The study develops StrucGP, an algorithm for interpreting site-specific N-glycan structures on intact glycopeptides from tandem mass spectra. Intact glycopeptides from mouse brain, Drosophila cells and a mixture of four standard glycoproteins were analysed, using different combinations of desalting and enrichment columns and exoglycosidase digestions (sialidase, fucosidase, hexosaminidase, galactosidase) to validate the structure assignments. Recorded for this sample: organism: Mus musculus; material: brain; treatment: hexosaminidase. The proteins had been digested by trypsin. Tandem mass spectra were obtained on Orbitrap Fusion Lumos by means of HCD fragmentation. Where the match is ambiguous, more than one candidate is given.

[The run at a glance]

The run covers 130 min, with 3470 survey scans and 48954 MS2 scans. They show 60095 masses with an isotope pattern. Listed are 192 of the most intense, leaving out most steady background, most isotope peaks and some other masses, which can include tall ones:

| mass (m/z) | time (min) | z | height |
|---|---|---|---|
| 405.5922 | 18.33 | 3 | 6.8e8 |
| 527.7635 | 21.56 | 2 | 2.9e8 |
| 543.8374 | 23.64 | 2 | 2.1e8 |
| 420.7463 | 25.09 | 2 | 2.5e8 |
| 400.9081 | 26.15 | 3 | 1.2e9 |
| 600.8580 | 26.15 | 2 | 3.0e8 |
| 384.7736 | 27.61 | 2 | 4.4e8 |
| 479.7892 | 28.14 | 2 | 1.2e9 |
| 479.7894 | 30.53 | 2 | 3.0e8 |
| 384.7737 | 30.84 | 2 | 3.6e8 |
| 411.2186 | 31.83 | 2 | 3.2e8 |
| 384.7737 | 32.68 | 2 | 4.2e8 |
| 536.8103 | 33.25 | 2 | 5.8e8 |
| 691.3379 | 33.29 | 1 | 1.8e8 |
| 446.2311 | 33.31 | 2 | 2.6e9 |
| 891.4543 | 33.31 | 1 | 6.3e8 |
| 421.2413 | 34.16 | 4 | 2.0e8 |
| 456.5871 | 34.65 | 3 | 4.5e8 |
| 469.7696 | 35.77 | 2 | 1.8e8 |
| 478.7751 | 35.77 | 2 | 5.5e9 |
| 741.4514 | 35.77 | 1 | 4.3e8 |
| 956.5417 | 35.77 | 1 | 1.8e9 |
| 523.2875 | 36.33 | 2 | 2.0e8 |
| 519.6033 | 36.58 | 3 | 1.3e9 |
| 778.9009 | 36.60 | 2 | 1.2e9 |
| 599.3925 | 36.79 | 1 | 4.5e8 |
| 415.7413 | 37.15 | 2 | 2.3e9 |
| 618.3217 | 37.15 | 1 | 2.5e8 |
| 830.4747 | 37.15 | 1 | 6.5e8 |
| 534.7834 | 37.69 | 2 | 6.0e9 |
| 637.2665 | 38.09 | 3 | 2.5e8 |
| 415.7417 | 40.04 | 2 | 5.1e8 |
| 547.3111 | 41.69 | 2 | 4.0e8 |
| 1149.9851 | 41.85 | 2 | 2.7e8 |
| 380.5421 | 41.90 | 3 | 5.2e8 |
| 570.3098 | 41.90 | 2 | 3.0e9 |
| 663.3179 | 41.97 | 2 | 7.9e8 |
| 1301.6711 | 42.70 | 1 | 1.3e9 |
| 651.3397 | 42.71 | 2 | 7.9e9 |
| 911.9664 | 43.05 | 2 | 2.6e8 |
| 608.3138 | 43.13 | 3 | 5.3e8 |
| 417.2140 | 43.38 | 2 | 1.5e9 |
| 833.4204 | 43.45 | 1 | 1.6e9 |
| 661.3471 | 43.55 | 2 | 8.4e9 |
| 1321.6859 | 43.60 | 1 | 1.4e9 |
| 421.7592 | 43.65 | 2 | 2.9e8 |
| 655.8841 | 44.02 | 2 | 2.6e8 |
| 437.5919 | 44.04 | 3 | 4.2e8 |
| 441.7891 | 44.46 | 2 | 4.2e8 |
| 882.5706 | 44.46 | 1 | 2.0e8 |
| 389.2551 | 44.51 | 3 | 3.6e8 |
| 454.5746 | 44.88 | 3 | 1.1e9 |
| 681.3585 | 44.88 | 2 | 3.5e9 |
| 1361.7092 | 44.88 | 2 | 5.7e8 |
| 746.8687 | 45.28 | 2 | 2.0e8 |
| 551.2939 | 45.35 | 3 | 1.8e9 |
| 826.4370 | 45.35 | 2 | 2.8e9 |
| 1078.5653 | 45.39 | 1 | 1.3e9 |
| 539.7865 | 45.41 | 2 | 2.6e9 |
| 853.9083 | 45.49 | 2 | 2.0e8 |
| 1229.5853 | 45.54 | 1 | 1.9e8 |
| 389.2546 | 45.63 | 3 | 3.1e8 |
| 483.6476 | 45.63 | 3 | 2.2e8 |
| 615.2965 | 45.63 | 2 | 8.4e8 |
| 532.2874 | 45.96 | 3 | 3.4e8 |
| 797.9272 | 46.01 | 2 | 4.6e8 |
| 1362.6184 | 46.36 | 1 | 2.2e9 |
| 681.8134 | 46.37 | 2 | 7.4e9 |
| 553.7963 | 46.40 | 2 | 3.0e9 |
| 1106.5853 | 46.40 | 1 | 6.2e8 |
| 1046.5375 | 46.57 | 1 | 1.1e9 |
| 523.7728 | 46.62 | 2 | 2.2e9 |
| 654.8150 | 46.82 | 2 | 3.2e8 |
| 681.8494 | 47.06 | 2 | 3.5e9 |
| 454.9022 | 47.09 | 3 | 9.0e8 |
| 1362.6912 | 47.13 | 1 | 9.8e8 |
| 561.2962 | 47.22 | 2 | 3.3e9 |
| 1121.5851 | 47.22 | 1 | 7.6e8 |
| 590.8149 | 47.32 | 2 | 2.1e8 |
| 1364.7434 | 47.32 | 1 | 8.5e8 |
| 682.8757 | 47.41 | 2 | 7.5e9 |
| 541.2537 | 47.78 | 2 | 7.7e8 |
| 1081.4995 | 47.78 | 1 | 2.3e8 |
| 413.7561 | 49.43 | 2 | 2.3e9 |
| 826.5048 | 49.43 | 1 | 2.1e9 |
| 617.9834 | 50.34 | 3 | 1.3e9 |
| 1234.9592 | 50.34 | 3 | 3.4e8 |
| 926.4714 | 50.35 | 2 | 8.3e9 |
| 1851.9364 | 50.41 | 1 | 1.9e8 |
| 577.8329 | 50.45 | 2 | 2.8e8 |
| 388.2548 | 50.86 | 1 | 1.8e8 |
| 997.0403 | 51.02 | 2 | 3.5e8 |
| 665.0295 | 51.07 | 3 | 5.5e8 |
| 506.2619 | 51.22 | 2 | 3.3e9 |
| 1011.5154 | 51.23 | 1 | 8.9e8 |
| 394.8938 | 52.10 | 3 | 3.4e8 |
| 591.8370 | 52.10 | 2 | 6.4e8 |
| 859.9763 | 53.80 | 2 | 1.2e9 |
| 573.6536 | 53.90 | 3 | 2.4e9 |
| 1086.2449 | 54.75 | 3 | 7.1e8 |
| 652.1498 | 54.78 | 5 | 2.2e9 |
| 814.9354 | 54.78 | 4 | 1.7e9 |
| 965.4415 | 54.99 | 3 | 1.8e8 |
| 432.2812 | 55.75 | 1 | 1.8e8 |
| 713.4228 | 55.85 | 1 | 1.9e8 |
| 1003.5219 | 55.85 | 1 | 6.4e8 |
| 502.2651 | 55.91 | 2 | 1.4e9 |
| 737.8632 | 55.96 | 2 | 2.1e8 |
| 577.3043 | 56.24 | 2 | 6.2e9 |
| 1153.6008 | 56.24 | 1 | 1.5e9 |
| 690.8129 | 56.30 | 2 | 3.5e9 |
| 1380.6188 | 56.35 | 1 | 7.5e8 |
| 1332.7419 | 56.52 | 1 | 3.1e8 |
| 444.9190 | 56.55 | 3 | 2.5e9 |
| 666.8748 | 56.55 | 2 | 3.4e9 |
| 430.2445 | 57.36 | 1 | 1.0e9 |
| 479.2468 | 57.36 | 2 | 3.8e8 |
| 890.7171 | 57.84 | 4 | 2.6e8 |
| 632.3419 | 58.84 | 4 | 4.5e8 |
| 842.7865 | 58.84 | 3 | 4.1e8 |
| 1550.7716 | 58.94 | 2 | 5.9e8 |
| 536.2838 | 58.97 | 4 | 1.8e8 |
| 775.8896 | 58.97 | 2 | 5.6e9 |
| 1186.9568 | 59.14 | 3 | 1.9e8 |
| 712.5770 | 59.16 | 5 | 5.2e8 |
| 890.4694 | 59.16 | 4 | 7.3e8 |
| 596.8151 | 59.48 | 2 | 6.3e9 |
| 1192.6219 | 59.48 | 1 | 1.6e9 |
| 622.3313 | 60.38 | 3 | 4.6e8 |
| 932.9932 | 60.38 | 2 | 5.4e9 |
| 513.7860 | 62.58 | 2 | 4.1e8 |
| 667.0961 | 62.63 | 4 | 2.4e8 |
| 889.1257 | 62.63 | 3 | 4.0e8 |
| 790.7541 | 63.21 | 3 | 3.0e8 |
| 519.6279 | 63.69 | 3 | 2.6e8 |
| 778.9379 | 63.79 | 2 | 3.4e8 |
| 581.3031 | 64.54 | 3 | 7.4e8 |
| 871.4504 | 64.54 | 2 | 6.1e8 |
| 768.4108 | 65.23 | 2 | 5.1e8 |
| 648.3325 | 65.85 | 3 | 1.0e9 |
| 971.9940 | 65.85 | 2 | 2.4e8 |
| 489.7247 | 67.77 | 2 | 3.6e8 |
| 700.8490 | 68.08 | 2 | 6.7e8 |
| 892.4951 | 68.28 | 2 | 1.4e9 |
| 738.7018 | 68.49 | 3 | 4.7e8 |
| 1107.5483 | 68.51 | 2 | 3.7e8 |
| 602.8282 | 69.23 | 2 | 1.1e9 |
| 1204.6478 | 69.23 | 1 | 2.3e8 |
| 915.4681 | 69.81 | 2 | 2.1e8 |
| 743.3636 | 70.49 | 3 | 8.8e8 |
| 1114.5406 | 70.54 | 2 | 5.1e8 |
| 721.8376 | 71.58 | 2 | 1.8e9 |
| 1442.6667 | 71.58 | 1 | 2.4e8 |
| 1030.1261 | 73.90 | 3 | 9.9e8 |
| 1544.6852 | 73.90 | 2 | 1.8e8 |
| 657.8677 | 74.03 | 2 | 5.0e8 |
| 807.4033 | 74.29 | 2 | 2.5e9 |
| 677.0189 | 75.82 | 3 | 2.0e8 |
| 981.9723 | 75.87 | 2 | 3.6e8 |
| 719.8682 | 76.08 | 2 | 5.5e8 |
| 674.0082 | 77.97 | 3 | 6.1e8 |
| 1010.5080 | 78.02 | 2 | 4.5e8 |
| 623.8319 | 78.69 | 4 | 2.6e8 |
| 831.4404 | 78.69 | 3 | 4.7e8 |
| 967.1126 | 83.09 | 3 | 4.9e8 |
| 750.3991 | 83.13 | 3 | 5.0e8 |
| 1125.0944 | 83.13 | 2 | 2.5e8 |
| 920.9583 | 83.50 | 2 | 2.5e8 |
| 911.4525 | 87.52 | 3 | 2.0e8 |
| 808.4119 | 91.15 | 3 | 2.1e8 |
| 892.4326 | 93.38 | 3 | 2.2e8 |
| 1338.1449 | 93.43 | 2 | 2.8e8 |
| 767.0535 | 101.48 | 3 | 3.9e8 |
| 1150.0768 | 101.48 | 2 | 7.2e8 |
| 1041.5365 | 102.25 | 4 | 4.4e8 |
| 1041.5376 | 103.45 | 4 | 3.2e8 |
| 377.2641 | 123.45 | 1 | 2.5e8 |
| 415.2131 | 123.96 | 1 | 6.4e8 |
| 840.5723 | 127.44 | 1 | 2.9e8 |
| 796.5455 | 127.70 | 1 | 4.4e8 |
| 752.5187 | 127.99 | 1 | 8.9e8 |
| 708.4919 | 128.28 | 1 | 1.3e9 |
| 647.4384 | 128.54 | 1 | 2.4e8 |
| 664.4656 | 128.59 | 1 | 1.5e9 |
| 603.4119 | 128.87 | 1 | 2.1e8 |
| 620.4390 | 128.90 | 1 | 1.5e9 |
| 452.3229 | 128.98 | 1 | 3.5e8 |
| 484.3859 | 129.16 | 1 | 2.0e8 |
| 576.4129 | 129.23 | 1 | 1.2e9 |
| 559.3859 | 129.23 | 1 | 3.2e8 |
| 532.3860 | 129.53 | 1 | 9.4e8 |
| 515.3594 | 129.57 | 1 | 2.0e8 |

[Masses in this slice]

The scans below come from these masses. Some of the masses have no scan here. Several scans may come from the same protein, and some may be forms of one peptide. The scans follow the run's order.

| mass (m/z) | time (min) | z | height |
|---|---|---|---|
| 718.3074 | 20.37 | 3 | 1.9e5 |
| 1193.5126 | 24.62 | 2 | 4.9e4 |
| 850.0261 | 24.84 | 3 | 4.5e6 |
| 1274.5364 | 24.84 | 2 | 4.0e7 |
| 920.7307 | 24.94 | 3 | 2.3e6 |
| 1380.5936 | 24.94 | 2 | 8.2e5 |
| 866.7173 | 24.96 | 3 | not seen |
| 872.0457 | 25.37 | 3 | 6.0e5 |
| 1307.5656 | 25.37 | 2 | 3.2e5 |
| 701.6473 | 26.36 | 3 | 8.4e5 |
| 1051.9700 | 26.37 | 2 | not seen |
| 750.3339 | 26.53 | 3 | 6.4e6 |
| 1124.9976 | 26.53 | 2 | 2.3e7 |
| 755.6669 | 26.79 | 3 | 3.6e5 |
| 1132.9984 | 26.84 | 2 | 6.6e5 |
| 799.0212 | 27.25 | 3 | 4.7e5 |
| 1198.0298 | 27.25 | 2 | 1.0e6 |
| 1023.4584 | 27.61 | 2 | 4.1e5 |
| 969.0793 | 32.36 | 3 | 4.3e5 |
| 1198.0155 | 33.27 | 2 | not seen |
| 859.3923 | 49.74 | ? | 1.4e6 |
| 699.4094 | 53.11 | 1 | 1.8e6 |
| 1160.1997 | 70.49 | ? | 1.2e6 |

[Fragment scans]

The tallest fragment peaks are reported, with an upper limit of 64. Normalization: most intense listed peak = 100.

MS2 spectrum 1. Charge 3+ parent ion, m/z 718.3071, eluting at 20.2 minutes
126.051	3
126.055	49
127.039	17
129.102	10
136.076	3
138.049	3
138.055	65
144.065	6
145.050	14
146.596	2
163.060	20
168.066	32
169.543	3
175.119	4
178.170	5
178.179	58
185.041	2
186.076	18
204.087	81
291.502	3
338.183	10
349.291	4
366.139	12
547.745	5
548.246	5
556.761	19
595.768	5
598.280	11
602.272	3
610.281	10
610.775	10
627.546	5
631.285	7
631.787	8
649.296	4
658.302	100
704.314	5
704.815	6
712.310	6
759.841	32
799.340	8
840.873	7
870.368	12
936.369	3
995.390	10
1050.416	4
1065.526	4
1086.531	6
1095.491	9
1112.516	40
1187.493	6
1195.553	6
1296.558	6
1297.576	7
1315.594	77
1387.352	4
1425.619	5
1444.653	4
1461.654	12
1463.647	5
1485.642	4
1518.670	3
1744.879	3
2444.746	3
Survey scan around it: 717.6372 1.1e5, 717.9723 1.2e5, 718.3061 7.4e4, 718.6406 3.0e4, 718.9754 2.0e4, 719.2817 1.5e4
Assigned peaks:
- 175.119: y1
- 338.183: y2
- 712.310: y5
- 799.340: y6
- 138.055: HexNAc fragment
- 144.065: HexNAc fragment
- 168.066: HexNAc-2H2O
- 186.076: HexNAc-H2O
- 204.087: HexNAc
- 366.139: HexHexNAc
- 556.761: Y0 2+
- 658.302: Y1 2+
- 759.841: Y2 2+
- 840.873: Y3 2+
- 1112.516: Y0
- 1315.594: Y1
- 1461.654: Y1+Fuc
- 1518.670: Y2
- 136.076: Y immonium
Sequence: KN[Glycan:HexNAc2Hex3Fuc1]ASNMEYR selected as M+2, probability 90%

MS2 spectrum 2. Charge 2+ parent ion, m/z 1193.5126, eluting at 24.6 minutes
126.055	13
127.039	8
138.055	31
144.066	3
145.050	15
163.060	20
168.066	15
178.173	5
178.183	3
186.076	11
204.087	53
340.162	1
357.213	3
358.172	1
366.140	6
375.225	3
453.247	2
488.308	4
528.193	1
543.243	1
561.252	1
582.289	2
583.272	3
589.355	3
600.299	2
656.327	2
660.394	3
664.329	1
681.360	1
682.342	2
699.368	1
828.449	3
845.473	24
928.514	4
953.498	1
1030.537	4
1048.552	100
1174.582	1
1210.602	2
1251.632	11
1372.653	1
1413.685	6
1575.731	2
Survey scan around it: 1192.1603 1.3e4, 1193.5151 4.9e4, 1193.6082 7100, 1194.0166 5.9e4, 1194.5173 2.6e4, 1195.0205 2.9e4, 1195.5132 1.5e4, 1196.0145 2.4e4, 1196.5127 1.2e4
Assigned peaks:
- 375.225: y3
- 488.308: y4
- 589.355: y5
- 660.394: y6
- 358.172: b4
- 600.299: b6
- 699.368: b7
- 357.213: y3-H2O
- 340.162: b4-H2O
- 453.247: b5-H2O
- 582.289: b6-H2O
- 583.272: b6-NH3
- 681.360: b7-H2O
- 682.342: b7-NH3
- 138.055: HexNAc fragment
- 144.066: HexNAc fragment
- 168.066: HexNAc-2H2O
- 186.076: HexNAc-H2O
- 204.087: HexNAc
- 366.140: HexHexNAc
- 528.193: Hex2HexNAc
- 845.473: Y0
- 1048.552: Y1
- 1251.632: Y2
- 1413.685: Y3
- 1575.731: Y4
Sequence: AN[Glycan:HexNAc2Hex7]ATIEVK, probability 90%

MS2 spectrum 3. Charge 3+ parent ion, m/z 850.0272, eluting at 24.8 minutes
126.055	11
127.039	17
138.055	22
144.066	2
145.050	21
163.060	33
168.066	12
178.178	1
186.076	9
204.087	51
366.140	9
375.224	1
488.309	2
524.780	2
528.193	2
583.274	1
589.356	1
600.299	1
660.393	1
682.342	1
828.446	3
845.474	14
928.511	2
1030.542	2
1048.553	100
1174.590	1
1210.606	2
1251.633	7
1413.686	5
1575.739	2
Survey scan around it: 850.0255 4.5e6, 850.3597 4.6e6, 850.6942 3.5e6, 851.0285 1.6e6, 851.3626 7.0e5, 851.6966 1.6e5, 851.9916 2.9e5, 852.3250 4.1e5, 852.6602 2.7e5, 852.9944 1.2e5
Assigned peaks:
- 375.224: y3
- 488.309: y4
- 589.356: y5
- 660.393: y6
- 600.299: b6
- 583.274: b6-NH3
- 682.342: b7-NH3
- 138.055: HexNAc fragment
- 144.066: HexNAc fragment
- 168.066: HexNAc-2H2O
- 186.076: HexNAc-H2O
- 204.087: HexNAc
- 366.140: HexHexNAc
- 524.780: Y1 2+
- 528.193: Hex2HexNAc
- 845.474: Y0
- 1048.553: Y1
- 1251.633: Y2
- 1413.686: Y3
- 1575.739: Y4
Sequence: AN[Glycan:HexNAc2Hex8]ATIEVK, probability 90%

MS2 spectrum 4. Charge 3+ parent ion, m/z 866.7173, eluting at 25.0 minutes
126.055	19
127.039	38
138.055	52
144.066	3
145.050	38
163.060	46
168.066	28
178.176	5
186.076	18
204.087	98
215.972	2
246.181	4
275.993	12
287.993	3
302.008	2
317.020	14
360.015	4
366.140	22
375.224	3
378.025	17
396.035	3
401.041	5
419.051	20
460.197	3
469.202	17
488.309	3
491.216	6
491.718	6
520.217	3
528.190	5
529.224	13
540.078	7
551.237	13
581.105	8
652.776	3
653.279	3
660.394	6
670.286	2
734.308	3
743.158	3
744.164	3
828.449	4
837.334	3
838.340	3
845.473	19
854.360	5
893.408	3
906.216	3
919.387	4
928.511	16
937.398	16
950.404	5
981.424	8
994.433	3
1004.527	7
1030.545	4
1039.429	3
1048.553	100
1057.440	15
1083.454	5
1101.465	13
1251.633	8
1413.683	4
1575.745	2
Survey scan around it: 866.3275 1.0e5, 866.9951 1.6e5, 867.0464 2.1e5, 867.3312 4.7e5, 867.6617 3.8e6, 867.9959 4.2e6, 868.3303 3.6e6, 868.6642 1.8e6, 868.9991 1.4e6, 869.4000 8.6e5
Assigned peaks:
- 246.181: y2
- 375.224: y3
- 488.309: y4
- 660.394: y6
- 138.055: HexNAc fragment
- 144.066: HexNAc fragment
- 168.066: HexNAc-2H2O
- 186.076: HexNAc-H2O
- 204.087: HexNAc
- 366.140: HexHexNAc
- 528.190: Hex2HexNAc
- 845.473: Y0
- 1048.553: Y1
- 1251.633: Y2
- 1413.683: Y3
- 1575.745: Y4
Sequence: ANATIEVK carrying about 1753 Da of N-glycan of unsettled composition, probability 90%

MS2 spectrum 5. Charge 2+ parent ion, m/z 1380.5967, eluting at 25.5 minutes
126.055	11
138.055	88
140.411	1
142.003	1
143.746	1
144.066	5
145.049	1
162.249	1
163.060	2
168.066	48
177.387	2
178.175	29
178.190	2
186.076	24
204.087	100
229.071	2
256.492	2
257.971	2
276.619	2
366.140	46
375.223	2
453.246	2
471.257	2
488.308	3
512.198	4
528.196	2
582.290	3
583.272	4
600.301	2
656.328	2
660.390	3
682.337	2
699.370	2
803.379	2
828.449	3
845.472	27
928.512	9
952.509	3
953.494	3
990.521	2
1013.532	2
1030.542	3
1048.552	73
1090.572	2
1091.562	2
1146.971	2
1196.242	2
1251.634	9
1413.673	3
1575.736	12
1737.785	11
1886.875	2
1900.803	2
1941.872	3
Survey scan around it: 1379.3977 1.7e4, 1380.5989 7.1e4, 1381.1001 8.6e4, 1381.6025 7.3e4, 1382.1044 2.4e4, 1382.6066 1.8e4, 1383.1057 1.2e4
Assigned peaks:
- 375.223: y3
- 488.308: y4
- 660.390: y6
- 471.257: b5
- 600.301: b6
- 699.370: b7
- 453.246: b5-H2O
- 582.290: b6-H2O
- 583.272: b6-NH3
- 682.337: b7-NH3
- 138.055: HexNAc fragment
- 144.066: HexNAc fragment
- 168.066: HexNAc-2H2O
- 186.076: HexNAc-H2O
- 204.087: HexNAc
- 366.140: HexHexNAc
- 512.198: HexHexNAcFuc
- 528.196: Hex2HexNAc
- 845.472: Y0
- 1048.552: Y1
- 1251.634: Y2
- 1413.673: Y3
- 1575.736: Y4
- 1737.785: Y5
Sequence: ANATIEVK, glycosylated (about 1915 Da of glycan, composition uncertain), probability 90%

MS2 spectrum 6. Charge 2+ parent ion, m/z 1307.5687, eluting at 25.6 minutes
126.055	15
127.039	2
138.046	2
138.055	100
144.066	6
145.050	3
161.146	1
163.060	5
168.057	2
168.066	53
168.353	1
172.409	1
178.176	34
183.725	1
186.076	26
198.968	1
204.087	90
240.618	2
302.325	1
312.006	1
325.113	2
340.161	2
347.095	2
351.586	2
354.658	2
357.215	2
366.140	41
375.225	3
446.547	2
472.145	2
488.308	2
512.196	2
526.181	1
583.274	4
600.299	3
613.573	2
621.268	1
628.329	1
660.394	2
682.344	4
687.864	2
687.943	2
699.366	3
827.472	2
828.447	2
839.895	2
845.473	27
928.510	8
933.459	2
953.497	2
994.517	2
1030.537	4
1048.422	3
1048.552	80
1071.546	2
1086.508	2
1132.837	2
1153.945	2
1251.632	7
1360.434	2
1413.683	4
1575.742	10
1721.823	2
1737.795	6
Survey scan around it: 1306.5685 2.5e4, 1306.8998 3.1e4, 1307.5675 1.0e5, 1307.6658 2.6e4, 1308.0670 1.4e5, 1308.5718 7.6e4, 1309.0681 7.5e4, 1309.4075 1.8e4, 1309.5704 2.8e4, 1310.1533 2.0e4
Assigned peaks:
- 375.225: y3
- 488.308: y4
- 660.394: y6
- 600.299: b6
- 699.366: b7
- 357.215: y3-H2O
- 340.161: b4-H2O
- 583.274: b6-NH3
- 682.344: b7-NH3
- 138.055: HexNAc fragment
- 144.066: HexNAc fragment
- 168.066: HexNAc-2H2O
- 186.076: HexNAc-H2O
- 204.087: HexNAc
- 366.140: HexHexNAc
- 512.196: HexHexNAcFuc
- 845.473: Y0
- 1048.552: Y1
- 1251.632: Y2
- 1413.683: Y3
- 1575.742: Y4
- 1737.795: Y5
Sequence: AN[Glycan:HexNAc4Hex5Fuc1]ATIEVK, probability 90%

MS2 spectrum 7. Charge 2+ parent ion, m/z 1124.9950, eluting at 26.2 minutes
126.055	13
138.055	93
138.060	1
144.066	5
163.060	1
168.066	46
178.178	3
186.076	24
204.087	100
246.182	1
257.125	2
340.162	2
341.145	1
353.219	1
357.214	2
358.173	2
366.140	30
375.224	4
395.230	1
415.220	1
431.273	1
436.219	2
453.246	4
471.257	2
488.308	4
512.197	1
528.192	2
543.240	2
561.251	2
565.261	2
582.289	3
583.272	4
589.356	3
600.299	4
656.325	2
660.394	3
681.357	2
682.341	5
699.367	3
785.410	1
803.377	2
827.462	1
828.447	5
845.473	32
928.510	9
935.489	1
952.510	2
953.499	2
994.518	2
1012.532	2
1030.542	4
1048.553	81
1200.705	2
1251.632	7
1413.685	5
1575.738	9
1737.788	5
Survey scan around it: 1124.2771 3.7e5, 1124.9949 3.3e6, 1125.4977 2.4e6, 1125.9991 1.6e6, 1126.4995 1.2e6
Assigned peaks:
- 246.182: y2
- 375.224: y3
- 488.308: y4
- 589.356: y5
- 660.394: y6
- 257.125: b3
- 358.173: b4
- 471.257: b5
- 600.299: b6
- 699.367: b7
- 357.214: y3-H2O
- 340.162: b4-H2O
- 341.145: b4-NH3
- 453.246: b5-H2O
- 582.289: b6-H2O
- 583.272: b6-NH3
- 681.357: b7-H2O
- 682.341: b7-NH3
- 138.055: HexNAc fragment
- 144.066: HexNAc fragment
- 168.066: HexNAc-2H2O
- 186.076: HexNAc-H2O
- 204.087: HexNAc
- 366.140: HexHexNAc
- 512.197: HexHexNAcFuc
- 528.192: Hex2HexNAc
- 845.473: Y0
- 1048.553: Y1
- 1251.632: Y2
- 1413.685: Y3
- 1575.738: Y4
- 1737.788: Y5
- 415.220: internal ATIE
Sequence: AN[Glycan:HexNAc3Hex4Fuc1]ATIEVK, probability 90%

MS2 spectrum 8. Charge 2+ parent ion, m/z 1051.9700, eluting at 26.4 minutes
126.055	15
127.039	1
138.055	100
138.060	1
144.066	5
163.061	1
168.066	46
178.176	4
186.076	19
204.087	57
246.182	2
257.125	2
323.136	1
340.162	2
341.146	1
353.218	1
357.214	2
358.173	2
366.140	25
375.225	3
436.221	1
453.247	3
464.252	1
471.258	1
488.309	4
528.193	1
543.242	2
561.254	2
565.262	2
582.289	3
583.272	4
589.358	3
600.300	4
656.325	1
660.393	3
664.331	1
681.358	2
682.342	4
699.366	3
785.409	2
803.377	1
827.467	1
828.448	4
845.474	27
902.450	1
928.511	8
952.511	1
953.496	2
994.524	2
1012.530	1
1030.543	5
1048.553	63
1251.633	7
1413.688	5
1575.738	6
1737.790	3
Assigned peaks:
- 246.182: y2
- 375.225: y3
- 488.309: y4
- 589.358: y5
- 660.393: y6
- 257.125: b3
- 358.173: b4
- 471.258: b5
- 600.300: b6
- 699.366: b7
- 357.214: y3-H2O
- 340.162: b4-H2O
- 341.146: b4-NH3
- 453.247: b5-H2O
- 582.289: b6-H2O
- 583.272: b6-NH3
- 681.358: b7-H2O
- 682.342: b7-NH3
- 138.055: HexNAc fragment
- 144.066: HexNAc fragment
- 168.066: HexNAc-2H2O
- 186.076: HexNAc-H2O
- 204.087: HexNAc
- 366.140: HexHexNAc
- 528.193: Hex2HexNAc
- 845.474: Y0
- 1048.553: Y1
- 1251.633: Y2
- 1413.688: Y3
- 1575.738: Y4
- 1737.790: Y5
Sequence: AN[Glycan:HexNAc3Hex4]ATIEVK, probability 90%

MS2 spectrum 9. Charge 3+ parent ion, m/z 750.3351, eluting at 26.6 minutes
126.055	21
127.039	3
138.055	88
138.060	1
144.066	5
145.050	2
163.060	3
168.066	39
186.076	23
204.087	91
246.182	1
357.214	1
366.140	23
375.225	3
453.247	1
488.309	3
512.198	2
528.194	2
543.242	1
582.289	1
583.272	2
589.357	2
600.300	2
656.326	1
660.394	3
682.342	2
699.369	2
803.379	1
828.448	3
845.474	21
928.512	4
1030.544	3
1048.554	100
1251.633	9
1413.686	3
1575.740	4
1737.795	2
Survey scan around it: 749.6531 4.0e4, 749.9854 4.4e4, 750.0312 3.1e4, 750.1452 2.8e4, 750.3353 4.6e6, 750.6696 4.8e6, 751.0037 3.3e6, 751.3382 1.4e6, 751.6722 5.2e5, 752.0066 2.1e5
Assigned peaks:
- 246.182: y2
- 375.225: y3
- 488.309: y4
- 589.357: y5
- 660.394: y6
- 600.300: b6
- 699.369: b7
- 357.214: y3-H2O
- 453.247: b5-H2O
- 582.289: b6-H2O
- 583.272: b6-NH3
- 682.342: b7-NH3
- 138.055: HexNAc fragment
- 144.066: HexNAc fragment
- 168.066: HexNAc-2H2O
- 186.076: HexNAc-H2O
- 204.087: HexNAc
- 366.140: HexHexNAc
- 512.198: HexHexNAcFuc
- 528.194: Hex2HexNAc
- 845.474: Y0
- 1048.554: Y1
- 1251.633: Y2
- 1413.686: Y3
- 1575.740: Y4
- 1737.795: Y5
Sequence: AN[Glycan:HexNAc3Hex4Fuc1]ATIEVK, probability 90%

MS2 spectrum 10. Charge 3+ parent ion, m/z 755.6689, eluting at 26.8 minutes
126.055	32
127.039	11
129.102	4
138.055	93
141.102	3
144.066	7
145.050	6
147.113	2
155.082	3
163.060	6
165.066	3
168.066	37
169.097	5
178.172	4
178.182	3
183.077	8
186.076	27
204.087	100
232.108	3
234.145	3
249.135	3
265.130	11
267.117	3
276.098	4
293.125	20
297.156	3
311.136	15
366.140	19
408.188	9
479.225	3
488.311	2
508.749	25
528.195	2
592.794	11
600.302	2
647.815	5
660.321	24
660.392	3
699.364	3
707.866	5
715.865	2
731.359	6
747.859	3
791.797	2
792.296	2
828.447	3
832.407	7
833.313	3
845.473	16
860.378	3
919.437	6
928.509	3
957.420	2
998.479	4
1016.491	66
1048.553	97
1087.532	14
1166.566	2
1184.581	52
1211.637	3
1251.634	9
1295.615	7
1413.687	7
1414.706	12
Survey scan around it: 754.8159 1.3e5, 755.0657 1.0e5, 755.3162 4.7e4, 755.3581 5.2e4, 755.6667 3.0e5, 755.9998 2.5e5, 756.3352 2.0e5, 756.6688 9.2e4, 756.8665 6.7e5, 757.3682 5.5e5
Assigned peaks:
- 147.113: y1
- 488.311: y4
- 660.392: y6
- 600.302: b6
- 699.364: b7
- 129.102: y1-H2O
- 138.055: HexNAc fragment
- 144.066: HexNAc fragment
- 168.066: HexNAc-2H2O
- 186.076: HexNAc-H2O
- 204.087: HexNAc
- 366.140: HexHexNAc
- 528.195: Hex2HexNAc
- 845.473: Y0
- 1048.553: Y1
- 1251.634: Y2
- 1413.687: Y3
Sequence: ANATIEVK with an N-glycan of about 1420 Da, composition not settled, probability 90%

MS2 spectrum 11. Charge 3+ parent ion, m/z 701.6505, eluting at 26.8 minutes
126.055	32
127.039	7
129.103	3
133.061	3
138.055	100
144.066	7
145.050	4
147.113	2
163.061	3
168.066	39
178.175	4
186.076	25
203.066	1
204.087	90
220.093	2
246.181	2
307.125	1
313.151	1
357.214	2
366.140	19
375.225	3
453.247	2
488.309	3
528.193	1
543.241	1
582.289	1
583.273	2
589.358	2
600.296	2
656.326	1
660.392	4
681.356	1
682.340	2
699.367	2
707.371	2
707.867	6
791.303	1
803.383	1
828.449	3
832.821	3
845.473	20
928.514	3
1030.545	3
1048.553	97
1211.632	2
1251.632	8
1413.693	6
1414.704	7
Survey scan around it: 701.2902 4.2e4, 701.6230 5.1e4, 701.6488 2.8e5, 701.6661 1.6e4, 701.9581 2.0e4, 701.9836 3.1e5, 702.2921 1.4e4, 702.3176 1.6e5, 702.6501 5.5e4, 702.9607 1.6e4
Assigned peaks:
- 147.113: y1
- 246.181: y2
- 375.225: y3
- 488.309: y4
- 589.358: y5
- 660.392: y6
- 600.296: b6
- 699.367: b7
- 129.103: y1-H2O
- 357.214: y3-H2O
- 453.247: b5-H2O
- 582.289: b6-H2O
- 583.273: b6-NH3
- 681.356: b7-H2O
- 682.340: b7-NH3
- 138.055: HexNAc fragment
- 144.066: HexNAc fragment
- 168.066: HexNAc-2H2O
- 186.076: HexNAc-H2O
- 204.087: HexNAc
- 366.140: HexHexNAc
- 528.193: Hex2HexNAc
- 845.473: Y0
- 1048.553: Y1
- 1251.632: Y2
- 1413.693: Y3
- 1414.704: Y3 isotope
Sequence: AN[Glycan:HexNAc3Hex4]ATIEVK, probability 90%

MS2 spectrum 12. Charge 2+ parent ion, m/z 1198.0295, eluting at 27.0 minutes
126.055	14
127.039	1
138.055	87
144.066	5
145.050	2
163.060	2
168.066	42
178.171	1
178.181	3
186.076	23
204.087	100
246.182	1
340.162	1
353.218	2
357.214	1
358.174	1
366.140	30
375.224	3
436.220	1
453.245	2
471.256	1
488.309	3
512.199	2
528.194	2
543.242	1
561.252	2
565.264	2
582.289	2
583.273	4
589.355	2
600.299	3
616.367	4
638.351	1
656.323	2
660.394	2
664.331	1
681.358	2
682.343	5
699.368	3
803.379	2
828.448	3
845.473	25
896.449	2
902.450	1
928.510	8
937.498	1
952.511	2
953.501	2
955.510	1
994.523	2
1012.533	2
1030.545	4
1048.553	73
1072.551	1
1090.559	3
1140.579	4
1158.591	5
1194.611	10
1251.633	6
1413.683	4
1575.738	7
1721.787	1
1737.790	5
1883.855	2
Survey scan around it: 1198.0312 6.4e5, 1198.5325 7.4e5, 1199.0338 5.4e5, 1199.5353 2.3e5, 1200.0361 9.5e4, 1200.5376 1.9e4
Assigned peaks:
- 246.182: y2
- 375.224: y3
- 488.309: y4
- 589.355: y5
- 660.394: y6
- 358.174: b4
- 471.256: b5
- 600.299: b6
- 699.368: b7
- 357.214: y3-H2O
- 340.162: b4-H2O
- 453.245: b5-H2O
- 582.289: b6-H2O
- 583.273: b6-NH3
- 681.358: b7-H2O
- 682.343: b7-NH3
- 138.055: HexNAc fragment
- 144.066: HexNAc fragment
- 168.066: HexNAc-2H2O
- 186.076: HexNAc-H2O
- 204.087: HexNAc
- 366.140: HexHexNAc
- 512.199: HexHexNAcFuc
- 528.194: Hex2HexNAc
- 845.473: Y0
- 1048.553: Y1
- 1194.611: Y1+Fuc
- 1251.633: Y2
- 1413.683: Y3
- 1575.738: Y4
- 1737.790: Y5
Sequence: ANATIEVK carrying about 1550 Da of N-glycan of unsettled composition, probability 90%

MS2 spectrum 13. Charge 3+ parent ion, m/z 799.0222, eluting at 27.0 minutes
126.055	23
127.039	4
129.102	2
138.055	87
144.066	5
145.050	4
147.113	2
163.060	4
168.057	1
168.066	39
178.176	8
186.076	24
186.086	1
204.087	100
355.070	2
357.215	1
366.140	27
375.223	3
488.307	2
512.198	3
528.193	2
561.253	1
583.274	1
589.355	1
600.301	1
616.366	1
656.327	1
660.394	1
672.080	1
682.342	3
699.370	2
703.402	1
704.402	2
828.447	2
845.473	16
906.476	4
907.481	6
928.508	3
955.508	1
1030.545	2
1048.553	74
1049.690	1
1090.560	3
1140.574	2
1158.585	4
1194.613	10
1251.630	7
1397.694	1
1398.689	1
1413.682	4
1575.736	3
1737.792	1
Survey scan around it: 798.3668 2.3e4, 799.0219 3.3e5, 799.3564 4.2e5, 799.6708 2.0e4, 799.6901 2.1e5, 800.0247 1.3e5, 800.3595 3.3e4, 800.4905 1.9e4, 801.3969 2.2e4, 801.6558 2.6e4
Assigned peaks:
- 147.113: y1
- 375.223: y3
- 488.307: y4
- 589.355: y5
- 660.394: y6
- 186.086: b2
- 600.301: b6
- 699.370: b7
- 129.102: y1-H2O
- 357.215: y3-H2O
- 583.274: b6-NH3
- 682.342: b7-NH3
- 138.055: HexNAc fragment
- 144.066: HexNAc fragment
- 168.066: HexNAc-2H2O
- 186.076: HexNAc-H2O
- 204.087: HexNAc
- 366.140: HexHexNAc
- 512.198: HexHexNAcFuc
- 528.193: Hex2HexNAc
- 845.473: Y0
- 1048.553: Y1
- 1194.613: Y1+Fuc
- 1251.630: Y2
- 1397.694: Y2+Fuc
- 1413.682: Y3
- 1575.736: Y4
- 1737.792: Y5
- 1398.689: Y2+Fuc isotope
Sequence: ANATIEVK with an N-glycan of about 1550 Da, composition not settled, probability 90%

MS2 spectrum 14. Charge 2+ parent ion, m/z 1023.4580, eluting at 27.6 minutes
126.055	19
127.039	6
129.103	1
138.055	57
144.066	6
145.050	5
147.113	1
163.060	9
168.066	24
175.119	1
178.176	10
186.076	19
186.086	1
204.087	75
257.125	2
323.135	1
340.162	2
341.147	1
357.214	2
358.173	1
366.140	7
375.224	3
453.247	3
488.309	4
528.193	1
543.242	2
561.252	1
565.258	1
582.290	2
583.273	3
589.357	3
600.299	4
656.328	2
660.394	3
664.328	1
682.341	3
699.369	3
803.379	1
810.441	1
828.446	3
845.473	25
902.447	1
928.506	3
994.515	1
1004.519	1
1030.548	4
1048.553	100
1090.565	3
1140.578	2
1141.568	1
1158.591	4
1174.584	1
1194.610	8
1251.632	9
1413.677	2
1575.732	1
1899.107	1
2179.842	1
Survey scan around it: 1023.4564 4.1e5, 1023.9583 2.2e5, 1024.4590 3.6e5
Assigned peaks:
- 147.113: y1
- 375.224: y3
- 488.309: y4
- 589.357: y5
- 660.394: y6
- 186.086: b2
- 257.125: b3
- 358.173: b4
- 600.299: b6
- 699.369: b7
- 129.103: y1-H2O
- 357.214: y3-H2O
- 340.162: b4-H2O
- 341.147: b4-NH3
- 453.247: b5-H2O
- 582.290: b6-H2O
- 583.273: b6-NH3
- 682.341: b7-NH3
- 138.055: HexNAc fragment
- 144.066: HexNAc fragment
- 168.066: HexNAc-2H2O
- 186.076: HexNAc-H2O
- 204.087: HexNAc
- 366.140: HexHexNAc
- 528.193: Hex2HexNAc
- 845.473: Y0
- 1048.553: Y1
- 1194.610: Y1+Fuc
- 1251.632: Y2
- 1413.677: Y3
- 1575.732: Y4
Sequence: AN[Glycan:HexNAc2Hex4Fuc1]ATIEVK, probability 90%

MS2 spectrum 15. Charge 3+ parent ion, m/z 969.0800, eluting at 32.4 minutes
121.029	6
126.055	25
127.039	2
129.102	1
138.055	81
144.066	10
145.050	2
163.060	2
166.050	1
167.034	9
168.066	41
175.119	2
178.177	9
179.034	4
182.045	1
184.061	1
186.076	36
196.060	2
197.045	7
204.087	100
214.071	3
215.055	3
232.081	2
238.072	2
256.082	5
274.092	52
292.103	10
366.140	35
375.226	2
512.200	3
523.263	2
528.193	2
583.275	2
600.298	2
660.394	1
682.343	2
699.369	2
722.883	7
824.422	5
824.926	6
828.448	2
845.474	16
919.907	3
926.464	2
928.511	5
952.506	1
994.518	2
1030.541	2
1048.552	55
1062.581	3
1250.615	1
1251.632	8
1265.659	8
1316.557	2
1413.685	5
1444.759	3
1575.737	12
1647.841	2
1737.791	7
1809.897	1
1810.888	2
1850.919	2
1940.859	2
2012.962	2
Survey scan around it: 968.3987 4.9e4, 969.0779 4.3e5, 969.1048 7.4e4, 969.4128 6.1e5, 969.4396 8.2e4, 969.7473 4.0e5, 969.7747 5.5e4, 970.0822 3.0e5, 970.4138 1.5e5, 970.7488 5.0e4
Assigned peaks:
- 375.226: y3
- 660.394: y6
- 600.298: b6
- 699.369: b7
- 129.102: y1-H2O
- 583.275: b6-NH3
- 682.343: b7-NH3
- 138.055: HexNAc fragment
- 144.066: HexNAc fragment
- 168.066: HexNAc-2H2O
- 186.076: HexNAc-H2O
- 204.087: HexNAc
- 274.092: NeuAc-H2O
- 292.103: NeuAc
- 366.140: HexHexNAc
- 512.200: HexHexNAcFuc
- 528.193: Hex2HexNAc
- 845.474: Y0
- 1048.552: Y1
- 1251.632: Y2
- 1413.685: Y3
- 1575.737: Y4
- 1737.791: Y5
Sequence: AN[Glycan:HexNAc4Hex5Fuc1NeuAc1]ATIEVK, probability 90%

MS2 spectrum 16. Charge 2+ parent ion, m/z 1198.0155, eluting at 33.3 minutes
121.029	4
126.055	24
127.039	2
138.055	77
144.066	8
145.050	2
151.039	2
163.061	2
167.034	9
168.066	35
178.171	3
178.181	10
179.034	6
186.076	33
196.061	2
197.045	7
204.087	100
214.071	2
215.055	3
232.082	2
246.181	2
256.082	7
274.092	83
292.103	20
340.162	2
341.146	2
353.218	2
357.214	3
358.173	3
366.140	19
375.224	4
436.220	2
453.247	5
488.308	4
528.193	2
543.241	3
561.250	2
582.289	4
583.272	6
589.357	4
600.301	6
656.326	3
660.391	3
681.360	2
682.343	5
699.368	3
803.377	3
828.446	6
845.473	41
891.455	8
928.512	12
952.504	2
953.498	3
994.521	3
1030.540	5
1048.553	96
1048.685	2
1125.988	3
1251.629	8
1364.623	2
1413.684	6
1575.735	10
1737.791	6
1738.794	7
Assigned peaks:
- 246.181: y2
- 375.224: y3
- 488.308: y4
- 589.357: y5
- 660.391: y6
- 358.173: b4
- 600.301: b6
- 699.368: b7
- 357.214: y3-H2O
- 340.162: b4-H2O
- 341.146: b4-NH3
- 453.247: b5-H2O
- 582.289: b6-H2O
- 583.272: b6-NH3
- 681.360: b7-H2O
- 682.343: b7-NH3
- 138.055: HexNAc fragment
- 144.066: HexNAc fragment
- 168.066: HexNAc-2H2O
- 186.076: HexNAc-H2O
- 204.087: HexNAc
- 274.092: NeuAc-H2O
- 292.103: NeuAc
- 366.140: HexHexNAc
- 528.193: Hex2HexNAc
- 845.473: Y0
- 1048.553: Y1
- 1251.629: Y2
- 1413.684: Y3
- 1575.735: Y4
- 1737.791: Y5
- 1738.794: Y5 isotope
Sequence: AN[Glycan:HexNAc3Hex4NeuAc1]ATIEVK selected as M+1, probability 90%

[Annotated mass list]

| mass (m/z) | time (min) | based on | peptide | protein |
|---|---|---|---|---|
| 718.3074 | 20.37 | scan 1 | KN[Glycan:HexNAc2Hex3Fuc1]ASNMEYR selected as M+2 | Nptn |
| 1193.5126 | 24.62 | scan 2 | AN[Glycan:HexNAc2Hex7]ATIEVK | Nptn |
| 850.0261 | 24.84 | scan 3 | AN[Glycan:HexNAc2Hex8]ATIEVK | Nptn |
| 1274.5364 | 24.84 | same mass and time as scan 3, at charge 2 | AN[Glycan:HexNAc2Hex8]ATIEVK | Nptn |
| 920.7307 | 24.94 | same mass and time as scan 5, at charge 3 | ANATIEVK carrying about 1915 Da of N-glycan of unsettled composition | Nptn |
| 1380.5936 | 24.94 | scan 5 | ANATIEVK plus an N-glycan near 1915 Da; its composition is open | Nptn |
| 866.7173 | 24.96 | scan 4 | ANATIEVK with an N-glycan of about 1753 Da, composition not settled | Nptn |
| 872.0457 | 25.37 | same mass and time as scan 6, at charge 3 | AN[Glycan:HexNAc4Hex5Fuc1]ATIEVK | Nptn |
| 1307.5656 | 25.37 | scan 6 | AN[Glycan:HexNAc4Hex5Fuc1]ATIEVK | Nptn |
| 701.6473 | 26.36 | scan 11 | AN[Glycan:HexNAc3Hex4]ATIEVK | Nptn |
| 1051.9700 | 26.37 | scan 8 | AN[Glycan:HexNAc3Hex4]ATIEVK | Nptn |
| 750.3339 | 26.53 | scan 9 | AN[Glycan:HexNAc3Hex4Fuc1]ATIEVK | Nptn |
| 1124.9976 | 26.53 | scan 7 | AN[Glycan:HexNAc3Hex4Fuc1]ATIEVK | Nptn |
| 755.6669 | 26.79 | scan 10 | ANATIEVK, glycosylated (about 1420 Da of glycan, composition uncertain) | Nptn |
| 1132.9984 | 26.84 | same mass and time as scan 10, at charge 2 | ANATIEVK with an N-glycan of about 1420 Da, composition not settled | Nptn |
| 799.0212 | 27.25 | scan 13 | ANATIEVK carrying about 1550 Da of N-glycan of unsettled composition | Nptn |
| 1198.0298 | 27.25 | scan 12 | ANATIEVK carrying about 1550 Da of N-glycan of unsettled composition | Nptn |
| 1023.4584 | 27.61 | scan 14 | AN[Glycan:HexNAc2Hex4Fuc1]ATIEVK | Nptn |
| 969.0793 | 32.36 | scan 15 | AN[Glycan:HexNAc4Hex5Fuc1NeuAc1]ATIEVK | Nptn |
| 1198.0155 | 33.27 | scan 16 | AN[Glycan:HexNAc3Hex4NeuAc1]ATIEVK selected as M+1 | Nptn |
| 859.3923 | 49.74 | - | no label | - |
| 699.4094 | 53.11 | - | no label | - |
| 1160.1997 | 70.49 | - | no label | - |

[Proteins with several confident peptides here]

- Scans 1, 2, 3, 4, 5, 6, 7, 8, 9, 10, 11, 12, 13, 14, 15 and 16: 2 peptides of Neuroplastin (Nptn, P97300). These scans cover residues 195-203 and 227-234 of its 397 residues.